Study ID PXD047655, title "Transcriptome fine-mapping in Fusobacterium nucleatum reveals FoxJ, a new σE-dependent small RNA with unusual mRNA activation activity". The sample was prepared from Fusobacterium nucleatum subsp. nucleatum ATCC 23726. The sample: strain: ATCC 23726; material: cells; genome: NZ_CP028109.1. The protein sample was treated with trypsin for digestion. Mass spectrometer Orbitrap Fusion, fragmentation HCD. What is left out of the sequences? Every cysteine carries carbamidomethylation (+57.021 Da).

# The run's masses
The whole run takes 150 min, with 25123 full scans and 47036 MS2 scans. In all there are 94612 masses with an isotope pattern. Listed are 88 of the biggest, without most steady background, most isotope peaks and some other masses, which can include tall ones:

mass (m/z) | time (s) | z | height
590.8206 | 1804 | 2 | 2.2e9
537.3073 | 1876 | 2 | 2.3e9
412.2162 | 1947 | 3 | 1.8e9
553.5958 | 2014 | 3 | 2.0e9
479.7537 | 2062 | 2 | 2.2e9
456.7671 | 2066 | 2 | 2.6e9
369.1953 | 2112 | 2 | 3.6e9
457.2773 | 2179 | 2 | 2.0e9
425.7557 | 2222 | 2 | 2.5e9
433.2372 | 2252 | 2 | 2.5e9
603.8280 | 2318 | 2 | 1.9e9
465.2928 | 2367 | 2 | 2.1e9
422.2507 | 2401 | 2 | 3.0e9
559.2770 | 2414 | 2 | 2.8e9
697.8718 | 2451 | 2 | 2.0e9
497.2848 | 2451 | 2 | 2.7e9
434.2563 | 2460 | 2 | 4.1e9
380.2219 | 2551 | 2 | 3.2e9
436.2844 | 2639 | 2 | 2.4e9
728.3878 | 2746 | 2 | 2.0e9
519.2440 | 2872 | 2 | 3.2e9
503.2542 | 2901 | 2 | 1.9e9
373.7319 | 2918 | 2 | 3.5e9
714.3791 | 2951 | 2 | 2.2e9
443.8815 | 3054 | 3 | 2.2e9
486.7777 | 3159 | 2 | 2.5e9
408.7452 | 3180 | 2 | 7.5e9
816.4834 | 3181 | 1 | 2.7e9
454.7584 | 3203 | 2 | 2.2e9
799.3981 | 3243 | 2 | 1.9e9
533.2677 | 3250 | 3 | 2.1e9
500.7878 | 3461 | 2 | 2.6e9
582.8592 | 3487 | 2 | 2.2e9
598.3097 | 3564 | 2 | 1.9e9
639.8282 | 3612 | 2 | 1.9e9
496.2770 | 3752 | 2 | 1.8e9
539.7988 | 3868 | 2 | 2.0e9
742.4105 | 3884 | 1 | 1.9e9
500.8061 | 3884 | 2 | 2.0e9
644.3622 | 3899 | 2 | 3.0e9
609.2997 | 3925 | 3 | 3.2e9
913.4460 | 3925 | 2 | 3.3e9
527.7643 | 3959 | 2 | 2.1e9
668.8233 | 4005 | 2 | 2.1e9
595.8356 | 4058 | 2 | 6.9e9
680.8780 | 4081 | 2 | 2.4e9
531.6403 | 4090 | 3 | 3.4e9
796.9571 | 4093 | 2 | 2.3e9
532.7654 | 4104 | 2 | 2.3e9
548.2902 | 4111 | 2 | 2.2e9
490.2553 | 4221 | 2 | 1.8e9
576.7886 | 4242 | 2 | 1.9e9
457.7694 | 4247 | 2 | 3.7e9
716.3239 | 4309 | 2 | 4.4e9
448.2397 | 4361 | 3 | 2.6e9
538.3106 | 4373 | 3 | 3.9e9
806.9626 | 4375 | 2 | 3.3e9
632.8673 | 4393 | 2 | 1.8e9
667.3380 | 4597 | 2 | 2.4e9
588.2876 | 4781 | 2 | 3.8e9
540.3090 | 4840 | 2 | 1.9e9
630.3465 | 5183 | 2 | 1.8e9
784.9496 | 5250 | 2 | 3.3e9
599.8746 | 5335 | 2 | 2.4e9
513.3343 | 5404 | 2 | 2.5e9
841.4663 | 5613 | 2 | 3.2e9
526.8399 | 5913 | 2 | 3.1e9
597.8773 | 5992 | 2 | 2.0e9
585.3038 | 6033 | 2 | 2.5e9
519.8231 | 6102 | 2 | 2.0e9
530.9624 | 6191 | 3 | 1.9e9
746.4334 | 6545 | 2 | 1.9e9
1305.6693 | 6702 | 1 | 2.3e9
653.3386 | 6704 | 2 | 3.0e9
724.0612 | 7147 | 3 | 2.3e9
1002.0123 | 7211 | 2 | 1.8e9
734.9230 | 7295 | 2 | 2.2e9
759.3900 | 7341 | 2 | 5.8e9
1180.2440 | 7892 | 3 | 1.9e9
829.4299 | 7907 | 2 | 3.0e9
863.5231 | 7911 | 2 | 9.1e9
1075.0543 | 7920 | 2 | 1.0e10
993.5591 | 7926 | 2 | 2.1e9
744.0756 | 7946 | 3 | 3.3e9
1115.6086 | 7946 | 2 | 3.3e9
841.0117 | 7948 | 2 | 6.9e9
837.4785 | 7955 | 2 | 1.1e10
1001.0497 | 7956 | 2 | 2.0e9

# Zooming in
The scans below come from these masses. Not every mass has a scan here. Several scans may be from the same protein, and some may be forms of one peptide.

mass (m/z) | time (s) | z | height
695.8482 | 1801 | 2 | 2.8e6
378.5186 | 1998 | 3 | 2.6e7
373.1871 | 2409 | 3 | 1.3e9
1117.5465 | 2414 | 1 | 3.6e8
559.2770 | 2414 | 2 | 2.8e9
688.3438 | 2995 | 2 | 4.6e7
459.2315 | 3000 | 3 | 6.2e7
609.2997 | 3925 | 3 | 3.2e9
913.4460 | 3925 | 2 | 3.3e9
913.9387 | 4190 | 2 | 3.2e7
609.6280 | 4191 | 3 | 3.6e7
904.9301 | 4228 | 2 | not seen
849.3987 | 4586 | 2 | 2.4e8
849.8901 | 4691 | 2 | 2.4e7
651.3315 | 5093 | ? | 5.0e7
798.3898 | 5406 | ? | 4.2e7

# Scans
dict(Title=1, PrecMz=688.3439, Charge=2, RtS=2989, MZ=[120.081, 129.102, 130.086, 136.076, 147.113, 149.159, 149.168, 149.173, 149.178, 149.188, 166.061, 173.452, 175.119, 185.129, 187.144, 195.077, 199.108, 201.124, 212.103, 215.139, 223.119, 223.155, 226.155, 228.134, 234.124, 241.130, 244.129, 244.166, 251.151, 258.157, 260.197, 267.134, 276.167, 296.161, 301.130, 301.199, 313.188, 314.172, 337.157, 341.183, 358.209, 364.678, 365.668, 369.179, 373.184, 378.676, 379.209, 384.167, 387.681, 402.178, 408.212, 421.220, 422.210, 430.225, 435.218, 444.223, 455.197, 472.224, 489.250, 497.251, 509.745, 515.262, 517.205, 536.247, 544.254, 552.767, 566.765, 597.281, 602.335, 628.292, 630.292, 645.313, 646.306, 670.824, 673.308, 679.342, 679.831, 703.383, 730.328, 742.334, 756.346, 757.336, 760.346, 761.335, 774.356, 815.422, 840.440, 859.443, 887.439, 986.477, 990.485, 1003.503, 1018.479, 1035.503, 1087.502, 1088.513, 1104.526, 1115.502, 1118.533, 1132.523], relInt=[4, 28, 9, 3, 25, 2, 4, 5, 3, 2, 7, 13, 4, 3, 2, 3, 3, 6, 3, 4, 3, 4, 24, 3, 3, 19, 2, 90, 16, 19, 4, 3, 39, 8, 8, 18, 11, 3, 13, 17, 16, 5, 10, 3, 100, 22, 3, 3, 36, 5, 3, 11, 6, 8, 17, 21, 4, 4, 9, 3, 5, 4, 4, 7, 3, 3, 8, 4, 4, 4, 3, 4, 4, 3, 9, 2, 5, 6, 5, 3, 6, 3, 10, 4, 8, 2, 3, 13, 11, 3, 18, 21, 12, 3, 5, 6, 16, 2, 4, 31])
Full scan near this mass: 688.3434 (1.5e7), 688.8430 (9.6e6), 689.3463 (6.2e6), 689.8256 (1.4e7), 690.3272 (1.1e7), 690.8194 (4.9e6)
Putative peptide: TRN(deam)YHTLMNPK
ID confidence: secure, 99%
Fragment annotation: 373.184 (b3), 244.166 (y2), 387.681 (b6++), 1132.523 (b9), 129.102 (y1-H2O), 147.113 (y1), 226.155 (y2-H2O), 378.676 (b6-H2O++), 444.223 (b7++), 1003.503 (y8), 241.130 (b2-NH3), 258.157 (b2), 990.485 (a8), 341.183 (y3-NH3), 435.218 (b7-H2O++), 1104.526 (a9), 358.209 (y3), 337.157 (b5++), 859.443 (a7), 1018.479 (b8), 887.439 (b7), 673.308 (b5), 130.086 (y1-NH3), 489.250 (y4), 566.765 (b9++), 301.130 (internal YH), 774.356 (b6), 536.247 (b4), 703.383 (y6), 756.346 (b6-H2O), 679.831 (p-NH3++), 402.178 (internal YHT), 509.745 (b8++), 472.224 (y4-NH3), 215.139 (internal TL), 602.335 (y5), 1118.533 (y9), 515.262 (internal YHTL), 517.205 (internal N(deam)YHT), 645.313 (a5), 136.076 (Y immonium), 840.440 (y7), 986.477 (y8-NH3), 212.103 (internal NP), 384.167 (internal YHT-H2O), 187.144 (internal TL-CO), 1115.502 (b9-NH3), 679.342 (p-H2O++)

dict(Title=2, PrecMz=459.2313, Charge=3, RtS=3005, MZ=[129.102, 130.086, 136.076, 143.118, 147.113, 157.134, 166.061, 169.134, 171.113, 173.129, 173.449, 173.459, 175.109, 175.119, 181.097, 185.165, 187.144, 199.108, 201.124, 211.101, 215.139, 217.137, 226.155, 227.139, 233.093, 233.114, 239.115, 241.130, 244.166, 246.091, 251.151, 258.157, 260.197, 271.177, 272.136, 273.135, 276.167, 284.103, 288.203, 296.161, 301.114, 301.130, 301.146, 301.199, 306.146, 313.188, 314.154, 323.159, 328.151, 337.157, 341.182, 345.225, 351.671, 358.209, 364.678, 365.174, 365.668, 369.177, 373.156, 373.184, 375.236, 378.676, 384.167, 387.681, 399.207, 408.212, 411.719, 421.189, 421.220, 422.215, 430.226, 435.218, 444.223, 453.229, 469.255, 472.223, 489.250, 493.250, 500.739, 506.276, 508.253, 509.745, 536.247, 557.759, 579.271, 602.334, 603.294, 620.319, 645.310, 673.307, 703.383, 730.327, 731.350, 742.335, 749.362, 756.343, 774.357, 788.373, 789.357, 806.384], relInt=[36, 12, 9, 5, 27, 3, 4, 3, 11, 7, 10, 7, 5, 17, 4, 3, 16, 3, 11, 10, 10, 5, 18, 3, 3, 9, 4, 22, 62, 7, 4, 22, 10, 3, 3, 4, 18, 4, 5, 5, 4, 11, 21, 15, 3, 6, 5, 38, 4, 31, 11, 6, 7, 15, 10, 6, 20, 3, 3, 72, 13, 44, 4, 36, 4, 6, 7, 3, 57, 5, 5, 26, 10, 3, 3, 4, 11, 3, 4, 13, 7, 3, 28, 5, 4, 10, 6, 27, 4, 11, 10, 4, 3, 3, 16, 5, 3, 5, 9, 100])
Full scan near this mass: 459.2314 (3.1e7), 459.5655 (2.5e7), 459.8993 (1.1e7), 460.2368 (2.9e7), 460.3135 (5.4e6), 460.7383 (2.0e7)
Same neutral mass as scan 1, at another charge and at about the same time. Recurring here: that scan's b7++, b8++, y1, y2, y3, y4, y5 and y6.
Putative peptide: TRN(deam)YHTLMNPK
ID confidence: secure, 99%
Fragment annotation: 373.184 (b3), 244.166 (y2), 378.676 (b6-H2O++), 387.681 (b6++), 129.102 (y1-H2O), 337.157 (b5++), 536.247 (b4), 147.113 (y1), 435.218 (b7-H2O++), 241.130 (b2-NH3), 258.157 (b2), 226.155 (y2-H2O), 187.144 (internal TL-CO), 358.209 (y3), 130.086 (y1-NH3), 301.130 (internal YH), 489.250 (y4), 341.182 (y3-NH3), 673.307 (b5), 703.383 (y6), 215.139 (internal TL), 444.223 (b7++), 602.334 (y5), 136.076 (Y immonium), 411.719 (y7-H2O++), 246.091 (internal MN), 508.253 (a4), 557.759 (b9-H2O++), 756.343 (b6-H2O), 472.223 (y4-NH3), 645.310 (a5), 328.151 (b5-H2O++), 239.115 (internal HT), 500.739 (b8-H2O++), 273.135 (internal YH-CO), 227.139 (y2-NH3), 509.745 (b8++), 453.229 (p-H2O+++), 774.357 (b6), 272.136 (internal RN(deam)), 493.250 (y8-H2O++)

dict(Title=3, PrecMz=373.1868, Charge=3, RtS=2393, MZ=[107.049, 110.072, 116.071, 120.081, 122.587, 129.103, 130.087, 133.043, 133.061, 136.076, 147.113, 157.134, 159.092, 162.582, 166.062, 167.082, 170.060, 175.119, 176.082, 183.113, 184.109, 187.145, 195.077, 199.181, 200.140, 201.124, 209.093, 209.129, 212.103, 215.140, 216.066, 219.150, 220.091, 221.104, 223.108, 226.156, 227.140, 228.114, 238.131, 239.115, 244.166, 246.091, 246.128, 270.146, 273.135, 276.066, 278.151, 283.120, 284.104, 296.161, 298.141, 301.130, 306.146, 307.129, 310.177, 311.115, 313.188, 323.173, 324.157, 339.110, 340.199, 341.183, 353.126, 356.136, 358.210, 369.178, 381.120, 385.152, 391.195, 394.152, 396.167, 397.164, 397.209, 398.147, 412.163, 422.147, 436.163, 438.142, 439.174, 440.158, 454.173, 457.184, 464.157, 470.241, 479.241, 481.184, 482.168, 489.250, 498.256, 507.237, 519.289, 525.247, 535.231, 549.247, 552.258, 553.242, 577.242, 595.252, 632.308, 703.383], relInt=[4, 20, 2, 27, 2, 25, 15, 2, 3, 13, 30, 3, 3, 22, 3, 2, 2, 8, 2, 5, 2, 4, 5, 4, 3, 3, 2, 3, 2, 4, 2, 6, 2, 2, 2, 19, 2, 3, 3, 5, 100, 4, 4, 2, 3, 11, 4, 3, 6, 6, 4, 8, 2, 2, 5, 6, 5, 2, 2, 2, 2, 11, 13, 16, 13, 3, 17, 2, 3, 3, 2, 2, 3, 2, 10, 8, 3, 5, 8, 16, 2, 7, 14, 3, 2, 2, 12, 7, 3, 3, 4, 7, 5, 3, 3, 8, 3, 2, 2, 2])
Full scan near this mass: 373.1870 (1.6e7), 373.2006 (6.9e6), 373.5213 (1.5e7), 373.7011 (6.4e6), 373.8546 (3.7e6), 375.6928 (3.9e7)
Relative to scan 2, this peptide measures about 258.13 Da lighter. The peaks in common include scan 2's y1, y2, y3, y4 and y6.
Putative peptide: NYHTLMNPK
ID confidence: secure, 99%
Fragment annotation: 244.166 (y2), 147.113 (y1), 129.103 (y1-H2O), 110.072 (H immonium), 226.156 (y2-H2O), 130.087 (y1-NH3), 136.076 (Y immonium), 358.210 (y3), 341.183 (y3-NH3), 489.250 (y4), 703.383 (y6), 227.140 (y2-NH3), 122.587 (y2++), 398.147 (b3-NH3), 397.164 (b3-H2O), 340.199 (y3-H2O)

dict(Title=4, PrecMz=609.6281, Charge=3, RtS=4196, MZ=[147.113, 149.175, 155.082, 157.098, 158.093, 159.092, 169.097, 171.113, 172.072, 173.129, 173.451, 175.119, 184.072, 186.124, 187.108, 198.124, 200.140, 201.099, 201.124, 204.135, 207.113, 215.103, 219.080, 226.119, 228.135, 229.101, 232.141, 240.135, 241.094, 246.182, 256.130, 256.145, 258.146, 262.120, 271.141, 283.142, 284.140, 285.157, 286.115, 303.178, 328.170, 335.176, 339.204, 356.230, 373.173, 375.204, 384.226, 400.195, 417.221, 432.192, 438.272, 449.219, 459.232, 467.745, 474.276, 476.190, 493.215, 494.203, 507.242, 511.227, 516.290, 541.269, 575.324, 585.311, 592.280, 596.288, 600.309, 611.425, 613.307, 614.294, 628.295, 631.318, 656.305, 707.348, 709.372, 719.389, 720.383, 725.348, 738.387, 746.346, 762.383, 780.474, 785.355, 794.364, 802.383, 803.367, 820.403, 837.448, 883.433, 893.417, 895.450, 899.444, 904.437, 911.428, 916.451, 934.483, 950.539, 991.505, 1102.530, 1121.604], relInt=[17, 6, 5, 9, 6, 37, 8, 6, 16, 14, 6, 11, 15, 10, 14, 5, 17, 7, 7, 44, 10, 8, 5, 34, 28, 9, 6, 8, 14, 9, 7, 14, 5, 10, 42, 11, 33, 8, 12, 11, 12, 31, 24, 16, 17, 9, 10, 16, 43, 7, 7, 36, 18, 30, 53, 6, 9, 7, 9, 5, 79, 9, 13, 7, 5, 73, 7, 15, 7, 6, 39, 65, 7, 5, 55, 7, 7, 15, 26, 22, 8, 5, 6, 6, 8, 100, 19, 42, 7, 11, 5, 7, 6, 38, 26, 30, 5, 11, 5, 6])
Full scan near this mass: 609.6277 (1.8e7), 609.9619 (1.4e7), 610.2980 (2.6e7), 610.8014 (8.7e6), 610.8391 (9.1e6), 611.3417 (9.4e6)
Putative peptide: KEDPASPWLGDN(deam)VNAGR
ID confidence: secure, 99%
Fragment annotation: 803.367 (y8), 516.290 (y5), 631.318 (y6), 417.221 (y4), 628.295 (b6), 911.428 (b8), 159.092 (W immonium), 916.451 (y9), 746.346 (y7), 373.173 (b3), 400.195 (y4-NH3), 725.348 (b7), 175.119 (y1), 303.178 (y3), 893.417 (b8-H2O), 285.157 (internal VNA), 240.135 (b2-H2O), 883.433 (a8), 256.130 (internal PAS), 158.093 (y1-NH3), 614.294 (y6-NH3), 232.141 (y2), 258.146 (b2), 1102.530 (y10)

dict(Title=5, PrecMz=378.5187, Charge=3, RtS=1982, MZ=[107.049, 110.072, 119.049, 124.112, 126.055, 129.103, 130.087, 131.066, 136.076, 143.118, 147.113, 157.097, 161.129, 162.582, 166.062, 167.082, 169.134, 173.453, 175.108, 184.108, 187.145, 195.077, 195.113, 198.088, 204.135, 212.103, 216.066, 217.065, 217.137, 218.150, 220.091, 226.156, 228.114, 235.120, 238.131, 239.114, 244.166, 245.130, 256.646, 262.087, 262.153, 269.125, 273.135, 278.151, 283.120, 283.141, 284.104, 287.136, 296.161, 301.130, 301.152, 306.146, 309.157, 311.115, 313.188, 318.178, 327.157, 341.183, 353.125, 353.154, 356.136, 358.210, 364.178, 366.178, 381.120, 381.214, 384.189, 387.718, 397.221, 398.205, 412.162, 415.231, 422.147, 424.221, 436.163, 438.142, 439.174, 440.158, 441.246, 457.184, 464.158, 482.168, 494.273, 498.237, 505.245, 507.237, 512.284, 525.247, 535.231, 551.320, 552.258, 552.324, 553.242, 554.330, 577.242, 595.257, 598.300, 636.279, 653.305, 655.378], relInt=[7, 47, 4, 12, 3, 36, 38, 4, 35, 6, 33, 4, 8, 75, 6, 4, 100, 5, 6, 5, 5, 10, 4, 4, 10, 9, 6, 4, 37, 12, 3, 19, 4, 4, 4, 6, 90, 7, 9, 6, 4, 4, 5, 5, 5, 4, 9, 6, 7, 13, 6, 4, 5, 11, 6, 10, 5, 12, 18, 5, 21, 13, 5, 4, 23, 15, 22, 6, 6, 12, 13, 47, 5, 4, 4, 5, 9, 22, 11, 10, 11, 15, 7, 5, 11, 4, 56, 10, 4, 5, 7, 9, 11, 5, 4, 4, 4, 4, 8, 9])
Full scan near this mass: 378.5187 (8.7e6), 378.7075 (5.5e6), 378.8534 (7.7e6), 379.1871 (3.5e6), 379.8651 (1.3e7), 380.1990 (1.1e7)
Compared with scan 3, this peptide measures about 16.00 Da heavier. Recurring here: that scan's y1, y2 and y3. Moved by the same mass: that scan's y4 to 505.245.
Putative peptide: NYHTLM(ox)NPK
ID confidence: secure, 98%
Fragment annotation: 244.166 (y2), 110.072 (H immonium), 130.087 (y1-NH3), 129.103 (y1-H2O), 136.076 (Y immonium), 147.113 (y1), 226.156 (y2-H2O), 358.210 (y3), 341.183 (y3-NH3), 505.245 (y4), 441.246 (y4-CH4SO), 655.378 (y6-CH4SO), 301.152 (y5-NH3++), 554.330 (y5-CH4SO), 306.146 (b5-H2O++)

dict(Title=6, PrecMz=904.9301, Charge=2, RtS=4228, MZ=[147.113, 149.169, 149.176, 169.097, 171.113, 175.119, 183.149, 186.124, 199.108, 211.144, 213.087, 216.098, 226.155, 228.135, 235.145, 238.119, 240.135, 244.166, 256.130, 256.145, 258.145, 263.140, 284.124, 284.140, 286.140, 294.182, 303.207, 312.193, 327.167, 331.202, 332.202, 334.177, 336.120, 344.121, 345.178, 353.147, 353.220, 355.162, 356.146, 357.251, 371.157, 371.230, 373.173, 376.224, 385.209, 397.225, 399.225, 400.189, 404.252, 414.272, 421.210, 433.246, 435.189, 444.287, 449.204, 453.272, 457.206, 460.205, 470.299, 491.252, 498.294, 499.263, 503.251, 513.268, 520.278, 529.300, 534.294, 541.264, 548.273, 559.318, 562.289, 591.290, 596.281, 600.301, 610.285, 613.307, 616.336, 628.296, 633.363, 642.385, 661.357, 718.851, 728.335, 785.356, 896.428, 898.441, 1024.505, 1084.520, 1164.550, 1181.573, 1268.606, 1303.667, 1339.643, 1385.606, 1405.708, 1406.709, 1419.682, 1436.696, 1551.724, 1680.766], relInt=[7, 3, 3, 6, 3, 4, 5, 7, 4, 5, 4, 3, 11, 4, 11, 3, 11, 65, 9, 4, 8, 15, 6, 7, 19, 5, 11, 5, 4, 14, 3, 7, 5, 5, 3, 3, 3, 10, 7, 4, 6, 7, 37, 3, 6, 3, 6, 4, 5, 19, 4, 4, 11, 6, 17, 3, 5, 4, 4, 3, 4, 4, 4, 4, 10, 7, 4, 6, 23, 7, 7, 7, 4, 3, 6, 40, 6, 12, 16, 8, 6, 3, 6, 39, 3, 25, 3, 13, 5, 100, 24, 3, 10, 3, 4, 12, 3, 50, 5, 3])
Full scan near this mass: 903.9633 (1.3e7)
Relative to scan 4, this peptide measures about 18.02 Da lighter. The peaks in common include scan 4's b2, b3, b6 and y1. Shifted by that mass: scan 4's y6 to 613.307, y7 to 728.335, y8 to 785.356, y9 to 898.441, y10 to 1084.520.
Putative peptide: KEDPASPWLGDNVN(-nh3)AGR
ID confidence: uncertain, 60%
Runners-up: KEDPASPWLGDN(-nh3)VNAGR - outside chance, 10%
The site of the modification is ambiguous.
Fragment annotation for the first candidate: 1181.573 (y11), 1436.696 (y14), 613.307 (y6), 785.356 (y8), 373.173 (b3), 898.441 (y9), 1268.606 (y12), 286.140 (internal LGD), 1084.520 (y10), 628.296 (b6), 240.135 (b2-H2O), 355.162 (b3-H2O), 1339.643 (y13), 256.130 (internal PAS), 258.145 (b2), 284.140 (internal PW), 356.146 (b3-NH3), 591.290 (y11++), 284.124 (internal DPA), 610.285 (b6-H2O), 169.097 (internal PA), 541.264 (b5), 371.157 (internal DPAS), 728.335 (y7), 1551.724 (y15), 1164.550 (y11-NH3), 175.119 (y1), 499.263 (y5), 596.281 (y6-NH3), 513.268 (a5), 213.087 (internal DP), 256.145 (internal PW-CO), 1680.766 (y16), 345.178 (a3), 718.851 (y14++), 171.113 (internal LG), 238.119 (internal PAS-H2O), 397.225 (internal PWL), 896.428 (p-NH3++), 1024.505 (b9), 600.301 (a6), 1419.682 (y14-NH3)

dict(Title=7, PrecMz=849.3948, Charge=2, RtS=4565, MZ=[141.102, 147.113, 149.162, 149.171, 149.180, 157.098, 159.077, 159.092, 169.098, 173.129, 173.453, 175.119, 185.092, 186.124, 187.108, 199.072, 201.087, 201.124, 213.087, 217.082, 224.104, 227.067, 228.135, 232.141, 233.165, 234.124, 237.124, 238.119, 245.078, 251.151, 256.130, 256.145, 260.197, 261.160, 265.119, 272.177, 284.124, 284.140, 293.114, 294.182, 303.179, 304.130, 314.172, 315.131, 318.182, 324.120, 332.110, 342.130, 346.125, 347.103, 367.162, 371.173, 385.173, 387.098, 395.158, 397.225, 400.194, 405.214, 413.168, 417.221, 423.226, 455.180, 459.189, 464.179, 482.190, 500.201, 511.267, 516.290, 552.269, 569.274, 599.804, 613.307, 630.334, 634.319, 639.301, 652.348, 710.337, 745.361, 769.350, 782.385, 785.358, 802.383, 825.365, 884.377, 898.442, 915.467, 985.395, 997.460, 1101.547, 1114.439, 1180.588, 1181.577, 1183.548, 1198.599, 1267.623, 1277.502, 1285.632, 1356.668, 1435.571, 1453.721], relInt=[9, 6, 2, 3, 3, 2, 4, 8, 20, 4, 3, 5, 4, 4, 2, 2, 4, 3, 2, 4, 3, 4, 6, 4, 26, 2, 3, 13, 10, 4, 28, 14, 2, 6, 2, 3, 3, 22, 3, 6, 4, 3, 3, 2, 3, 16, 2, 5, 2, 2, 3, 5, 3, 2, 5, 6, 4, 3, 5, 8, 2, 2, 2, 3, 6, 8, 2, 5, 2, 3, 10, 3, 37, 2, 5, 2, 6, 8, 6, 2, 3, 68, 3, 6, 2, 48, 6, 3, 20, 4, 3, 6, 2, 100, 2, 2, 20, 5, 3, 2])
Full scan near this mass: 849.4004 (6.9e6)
Against scan 4, the neutral mass is about 129.09 Da lighter. Shared peaks include that scan's y1, y2, y3, y4 and y5.
Putative peptide: EDPASPWLGDNVNAGR
ID confidence: secure, 99%
Fragment annotation: 1198.599 (y11), 802.383 (y8), 915.467 (y9), 630.334 (y6), 256.130 (internal PAS), 284.140 (internal PW), 169.098 (internal PA), 1285.632 (y12), 1101.547 (y10), 324.120 (b3-H2O), 256.145 (internal PW-CO), 238.119 (internal PAS-H2O), 245.078 (b2), 599.804 (y11++), 141.102 (internal PA-CO), 500.201 (b5), 745.361 (y7), 417.221 (y4), 159.092 (W immonium), 1181.577 (y11-NH3), 397.225 (internal PWL), 482.190 (b5-H2O), 1356.668 (y13), 371.173 (internal SPW), 175.119 (y1), 395.158 (b4-H2O), 342.130 (b3), 413.168 (b4), 516.290 (y5), 303.179 (y3), 159.077 (internal AS), 232.141 (y2), 227.067 (b2-H2O), 217.082 (a2), 400.194 (y4-NH3), 185.092 (internal SP), 613.307 (y6-NH3), 284.124 (internal DPA), 385.173 (a4), 569.274 (internal PWLGD), 1180.588 (y11-H2O), 785.358 (y8-NH3), 898.442 (y9-NH3), 1453.721 (y14), 157.098 (internal SP-CO), 634.319 (y12-H2O++), 213.087 (internal DP), 1267.623 (y12-H2O), 652.348 (internal PASPWL)

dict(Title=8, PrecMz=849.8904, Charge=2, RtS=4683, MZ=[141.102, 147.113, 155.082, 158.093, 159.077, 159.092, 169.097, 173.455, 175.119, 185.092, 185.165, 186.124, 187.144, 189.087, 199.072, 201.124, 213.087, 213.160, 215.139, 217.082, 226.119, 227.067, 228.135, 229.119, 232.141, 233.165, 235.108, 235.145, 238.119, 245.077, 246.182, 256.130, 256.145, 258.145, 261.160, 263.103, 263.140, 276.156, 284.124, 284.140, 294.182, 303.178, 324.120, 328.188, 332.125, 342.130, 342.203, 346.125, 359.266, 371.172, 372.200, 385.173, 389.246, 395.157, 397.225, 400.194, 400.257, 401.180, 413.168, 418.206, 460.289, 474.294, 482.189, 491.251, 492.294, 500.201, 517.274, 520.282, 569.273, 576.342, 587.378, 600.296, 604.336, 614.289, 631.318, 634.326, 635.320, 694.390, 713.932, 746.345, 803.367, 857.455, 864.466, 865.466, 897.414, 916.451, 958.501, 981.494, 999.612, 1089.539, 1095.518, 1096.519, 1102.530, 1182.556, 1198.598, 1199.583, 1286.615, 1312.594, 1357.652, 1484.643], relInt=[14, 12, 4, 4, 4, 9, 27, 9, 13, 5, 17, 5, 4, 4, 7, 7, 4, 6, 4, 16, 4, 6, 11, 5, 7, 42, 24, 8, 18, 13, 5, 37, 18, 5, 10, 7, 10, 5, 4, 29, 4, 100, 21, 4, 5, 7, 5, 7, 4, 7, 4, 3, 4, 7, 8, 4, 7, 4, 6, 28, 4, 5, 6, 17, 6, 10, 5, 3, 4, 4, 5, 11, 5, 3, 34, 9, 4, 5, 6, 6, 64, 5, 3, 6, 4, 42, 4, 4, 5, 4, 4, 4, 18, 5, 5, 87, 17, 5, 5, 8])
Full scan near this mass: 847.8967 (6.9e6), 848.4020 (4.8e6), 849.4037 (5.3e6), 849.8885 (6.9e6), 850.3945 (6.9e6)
Relative to scan 7, this peptide measures about 0.99 Da heavier. The peaks in common include scan 7's b2, b3, b4, b5, y1, y2 and y3. Moved by the same mass: that scan's y4 to 418.206, y5 to 517.274, y6 to 631.318, y7 to 746.345, y8 to 803.367.
Putative peptide: EDPASPWLGDNVN(deam)AGR
ID confidence: secure, 99%
Fragment annotation: 303.178 (y3), 1199.583 (y11), 803.367 (y8), 916.451 (y9), 256.130 (internal PAS), 631.318 (y6), 284.140 (internal PW), 418.206 (y4), 169.097 (internal PA), 324.120 (b3-H2O), 1102.530 (y10), 238.119 (internal PAS-H2O), 256.145 (internal PW-CO), 1286.615 (y12), 217.082 (a2), 141.102 (internal PA-CO), 245.077 (b2), 175.119 (y1), 600.296 (y11++), 500.201 (b5), 159.092 (W immonium), 397.225 (internal PWL), 232.141 (y2), 342.130 (b3), 395.157 (b4-H2O), 371.172 (internal SPW), 746.345 (y7), 413.168 (b4), 482.189 (b5-H2O), 227.067 (b2-H2O), 517.274 (y5), 1182.556 (y11-NH3), 185.092 (internal SP), 1357.652 (y13), 401.180 (y4-NH3), 569.273 (internal PWLGD), 159.077 (internal AS), 213.087 (internal DP), 284.124 (internal DPA), 400.194 (y4-H2O), 158.093 (y1-NH3), 614.289 (y6-NH3), 385.173 (a4)

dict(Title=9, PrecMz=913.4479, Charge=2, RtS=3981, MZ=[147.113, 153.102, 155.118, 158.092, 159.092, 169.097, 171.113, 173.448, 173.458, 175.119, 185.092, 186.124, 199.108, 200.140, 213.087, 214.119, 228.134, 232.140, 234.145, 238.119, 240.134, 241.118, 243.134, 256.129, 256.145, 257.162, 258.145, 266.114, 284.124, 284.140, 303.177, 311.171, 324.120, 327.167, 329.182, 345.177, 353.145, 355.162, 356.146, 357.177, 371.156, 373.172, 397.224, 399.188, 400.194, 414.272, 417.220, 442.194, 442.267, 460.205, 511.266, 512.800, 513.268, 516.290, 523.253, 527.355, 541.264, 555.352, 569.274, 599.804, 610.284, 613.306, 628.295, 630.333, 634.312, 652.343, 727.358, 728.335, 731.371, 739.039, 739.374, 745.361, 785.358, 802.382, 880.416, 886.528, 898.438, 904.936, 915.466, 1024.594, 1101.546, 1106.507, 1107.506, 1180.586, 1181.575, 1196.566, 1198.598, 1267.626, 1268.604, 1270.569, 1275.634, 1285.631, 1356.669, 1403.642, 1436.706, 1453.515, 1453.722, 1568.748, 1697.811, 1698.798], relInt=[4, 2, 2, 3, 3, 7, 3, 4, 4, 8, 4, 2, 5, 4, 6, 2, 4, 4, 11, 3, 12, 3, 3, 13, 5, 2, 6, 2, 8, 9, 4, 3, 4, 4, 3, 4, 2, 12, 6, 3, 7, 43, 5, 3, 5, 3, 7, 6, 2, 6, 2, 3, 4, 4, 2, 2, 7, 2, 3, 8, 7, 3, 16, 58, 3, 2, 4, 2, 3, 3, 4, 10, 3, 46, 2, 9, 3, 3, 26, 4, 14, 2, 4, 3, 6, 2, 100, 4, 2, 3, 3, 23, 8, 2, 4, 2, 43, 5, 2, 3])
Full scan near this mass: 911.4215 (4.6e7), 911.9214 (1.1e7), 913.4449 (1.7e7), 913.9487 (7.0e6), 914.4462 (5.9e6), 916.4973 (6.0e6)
Against scan 4, the neutral mass is about 0.98 Da lighter. Shared peaks include scan 4's b2, b3, b6, y1, y2, y3, y4 and y5. Moved by the same mass: scan 4's y6 to 630.333, y7 to 745.361, y8 to 802.382, y9 to 915.466, y10 to 1101.546.
Putative peptide: KEDPASPWLGDNVNAGR
ID confidence: secure, 99%
Fragment annotation: 1198.598 (y11), 630.333 (y6), 802.382 (y8), 1453.722 (y14), 373.172 (b3), 915.466 (y9), 1285.631 (y12), 628.295 (b6), 1101.546 (y10), 256.129 (internal PAS), 240.134 (b2-H2O), 355.162 (b3-H2O), 745.361 (y7), 284.140 (internal PW), 284.124 (internal DPA), 599.804 (y11++), 1356.669 (y13), 175.119 (y1), 417.220 (y4), 541.264 (b5), 169.097 (internal PA), 610.284 (b6-H2O), 371.156 (internal DPAS), 258.145 (b2), 356.146 (b3-NH3), 1181.575 (y11-NH3), 213.087 (internal DP), 1568.748 (y15), 256.145 (internal PW-CO), 397.224 (internal PWL), 400.194 (y4-NH3), 513.268 (a5), 232.140 (y2), 1267.626 (y12-H2O), 516.290 (y5), 727.358 (y14++), 345.177 (a3), 303.177 (y3), 185.092 (internal SP), 1436.706 (y14-NH3), 613.306 (y6-NH3), 569.274 (internal PWLGD), 1180.586 (y11-H2O), 785.358 (y8-NH3), 159.092 (W immonium), 238.119 (internal PAS-H2O), 171.113 (internal LG), 241.118 (b2-NH3), 158.092 (y1-NH3), 904.936 (p-NH3++), 898.438 (y9-NH3), 634.312 (y12-H2O++), 523.253 (b5-H2O), 728.335 (y7-NH3), 214.119 (internal NV), 1268.604 (y12-NH3), 652.343 (internal PASPWL), 1196.566 (b11), 186.124 (internal NV-CO)

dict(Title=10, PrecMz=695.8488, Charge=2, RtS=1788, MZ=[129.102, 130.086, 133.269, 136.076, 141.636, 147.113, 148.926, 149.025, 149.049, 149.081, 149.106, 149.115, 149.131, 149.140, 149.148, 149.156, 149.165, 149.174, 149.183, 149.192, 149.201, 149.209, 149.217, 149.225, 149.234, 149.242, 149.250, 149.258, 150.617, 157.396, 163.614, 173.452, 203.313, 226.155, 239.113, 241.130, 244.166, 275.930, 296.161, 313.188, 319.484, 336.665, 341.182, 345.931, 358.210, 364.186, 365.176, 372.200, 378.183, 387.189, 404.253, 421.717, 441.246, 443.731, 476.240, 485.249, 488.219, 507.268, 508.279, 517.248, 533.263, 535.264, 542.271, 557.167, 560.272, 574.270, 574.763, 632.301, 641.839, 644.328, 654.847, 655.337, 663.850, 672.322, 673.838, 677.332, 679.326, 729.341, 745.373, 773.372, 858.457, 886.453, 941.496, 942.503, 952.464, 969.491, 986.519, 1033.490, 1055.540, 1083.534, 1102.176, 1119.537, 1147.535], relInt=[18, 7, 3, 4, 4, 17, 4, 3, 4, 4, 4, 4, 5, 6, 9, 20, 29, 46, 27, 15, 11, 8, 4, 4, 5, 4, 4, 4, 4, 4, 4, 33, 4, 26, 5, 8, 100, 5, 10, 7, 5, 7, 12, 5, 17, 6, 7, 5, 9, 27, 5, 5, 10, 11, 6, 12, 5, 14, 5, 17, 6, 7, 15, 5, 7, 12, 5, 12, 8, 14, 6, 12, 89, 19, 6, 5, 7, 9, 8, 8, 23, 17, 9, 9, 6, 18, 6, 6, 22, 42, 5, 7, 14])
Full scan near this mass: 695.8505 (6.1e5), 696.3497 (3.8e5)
Against scan 5, the neutral mass is about 257.15 Da heavier. Recurring here: that scan's y1, y2 and y3.
Putative peptide: TRNYHTLM(ox)NPK
ID confidence: secure, 99%
Fragment annotation: 244.166 (y2), 663.850 (p-CH4SO++), 1083.534 (b9-CH4SO), 387.189 (b6++), 226.155 (y2-H2O), 858.457 (a7), 672.322 (b5), 969.491 (b8-CH4SO), 129.102 (y1-H2O), 886.453 (b7), 147.113 (y1), 358.210 (y3), 517.248 (b8++), 1147.535 (b9), 507.268 (a4), 644.328 (a5), 574.270 (b9++), 341.182 (y3-NH3), 443.731 (b7++), 441.246 (y4-CH4SO), 378.183 (b6-H2O++), 241.130 (b2-NH3), 773.372 (b6), 745.373 (a6), 1119.537 (a9), 336.665 (b5++), 130.086 (y1-NH3), 535.264 (b4), 1033.490 (b8), 488.219 (y4-NH3), 372.200 (b3), 136.076 (Y immonium)

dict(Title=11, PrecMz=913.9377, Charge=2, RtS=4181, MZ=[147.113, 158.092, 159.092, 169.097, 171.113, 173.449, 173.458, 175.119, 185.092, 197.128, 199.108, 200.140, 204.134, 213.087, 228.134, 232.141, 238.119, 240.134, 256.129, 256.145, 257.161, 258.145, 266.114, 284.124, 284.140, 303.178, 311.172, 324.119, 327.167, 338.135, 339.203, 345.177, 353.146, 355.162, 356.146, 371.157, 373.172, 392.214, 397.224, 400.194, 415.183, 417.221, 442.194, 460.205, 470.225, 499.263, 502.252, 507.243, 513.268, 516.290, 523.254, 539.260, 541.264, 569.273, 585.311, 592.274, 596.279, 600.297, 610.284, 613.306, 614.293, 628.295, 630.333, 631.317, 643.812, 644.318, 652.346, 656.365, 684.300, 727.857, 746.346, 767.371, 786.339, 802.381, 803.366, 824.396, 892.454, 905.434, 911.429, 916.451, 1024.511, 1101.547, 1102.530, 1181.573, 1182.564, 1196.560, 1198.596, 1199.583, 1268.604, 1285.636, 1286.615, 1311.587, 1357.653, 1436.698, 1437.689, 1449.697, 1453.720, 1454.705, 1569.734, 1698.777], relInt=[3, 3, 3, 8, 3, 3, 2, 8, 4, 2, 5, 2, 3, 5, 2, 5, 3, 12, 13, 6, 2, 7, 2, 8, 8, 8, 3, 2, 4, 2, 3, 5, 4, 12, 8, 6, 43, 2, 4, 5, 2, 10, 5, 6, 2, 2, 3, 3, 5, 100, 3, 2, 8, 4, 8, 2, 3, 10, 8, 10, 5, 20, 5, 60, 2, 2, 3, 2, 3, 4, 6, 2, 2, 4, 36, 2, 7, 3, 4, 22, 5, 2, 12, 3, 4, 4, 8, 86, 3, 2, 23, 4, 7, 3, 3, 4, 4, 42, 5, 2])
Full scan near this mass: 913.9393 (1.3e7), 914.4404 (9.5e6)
The same neutral mass as scan 4, at another charge and at about the same time. Shared peaks include that scan's y3, y4, y5, y6, y7, y8, y9 and y10.
Putative peptide: KEDPASPWLGDN(deam)VNAGR
ID confidence: secure, 99%
Fragment annotation: 516.290 (y5), 1199.583 (y11), 631.317 (y6), 373.172 (b3), 1454.705 (y14), 803.366 (y8), 1286.615 (y12), 916.451 (y9), 628.295 (b6), 256.129 (internal PAS), 1102.530 (y10), 240.134 (b2-H2O), 355.162 (b3-H2O), 600.297 (y11++), 417.221 (y4), 284.140 (internal PW), 356.146 (b3-NH3), 169.097 (internal PA), 175.119 (y1), 303.178 (y3), 284.124 (internal DPA), 541.264 (b5), 610.284 (b6-H2O), 1357.653 (y13), 258.145 (b2), 746.346 (y7), 371.157 (internal DPAS), 256.145 (internal PW-CO), 213.087 (internal DP), 614.293 (y6-NH3), 232.141 (y2), 345.177 (a3), 400.194 (y4-NH3), 1569.734 (y15), 513.268 (a5), 1024.511 (b9), 397.224 (internal PWL), 1182.564 (y11-NH3), 185.092 (internal SP), 1196.560 (b11), 727.857 (y14++), 1311.587 (b12), 569.273 (internal PWLGD), 911.429 (b8), 171.113 (internal LG), 1268.604 (y12-H2O), 684.300 (internal PWLGDN(deam)), 523.254 (b5-H2O), 1181.573 (y11-H2O), 238.119 (internal PAS-H2O), 652.346 (internal PASPWL), 158.092 (y1-NH3), 1437.689 (y14-NH3), 159.092 (W immonium), 1436.698 (y14-H2O), 470.225 (b4), 1698.777 (y16), 786.339 (y8-NH3), 499.263 (y5-NH3), 539.260 (internal PASPW), 644.318 (y12++ iso1), 643.812 (y12++)

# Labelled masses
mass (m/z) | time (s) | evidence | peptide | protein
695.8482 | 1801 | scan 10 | TRNYHTLM(ox)NPK | Major outer membrane protein (D5RCR8)
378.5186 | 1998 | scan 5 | NYHTLM(ox)NPK | Major outer membrane protein (D5RCR8)
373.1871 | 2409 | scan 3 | NYHTLMNPK | Major outer membrane protein (D5RCR8)
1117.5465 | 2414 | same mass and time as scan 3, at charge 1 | NYHTLMNPK | Major outer membrane protein (D5RCR8)
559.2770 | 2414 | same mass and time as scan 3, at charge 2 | NYHTLMNPK | Major outer membrane protein (D5RCR8)
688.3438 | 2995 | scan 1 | TRN(deam)YHTLMNPK | Major outer membrane protein (D5RCR8)
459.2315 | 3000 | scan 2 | TRN(deam)YHTLMNPK | Major outer membrane protein (D5RCR8)
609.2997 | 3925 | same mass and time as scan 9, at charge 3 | KEDPASPWLGDNVNAGR | Major outer membrane protein (D5RCR8)
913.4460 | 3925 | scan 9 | KEDPASPWLGDNVNAGR | Major outer membrane protein (D5RCR8)
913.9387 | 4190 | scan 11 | KEDPASPWLGDN(deam)VNAGR | Major outer membrane protein (D5RCR8)
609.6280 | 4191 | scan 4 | KEDPASPWLGDN(deam)VNAGR | Major outer membrane protein (D5RCR8)
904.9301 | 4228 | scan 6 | KEDPASPWLGDNVN(-nh3)AGR (uncertain) | Major outer membrane protein (D5RCR8), if the peptide is right
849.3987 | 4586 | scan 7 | EDPASPWLGDNVNAGR | Major outer membrane protein (D5RCR8)
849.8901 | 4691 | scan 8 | EDPASPWLGDNVN(deam)AGR | Major outer membrane protein (D5RCR8)
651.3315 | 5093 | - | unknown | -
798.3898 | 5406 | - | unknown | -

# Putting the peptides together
- Scans 1, 2, 3, 4, 5, 7, 8, 9, 10 and 11: 4 peptides of Major outer membrane protein (HMPREF0397_1003, D5RCR8). These scans cover residues 77-93 and 112-122 of its 368 residues. Scan 6 may belong here too.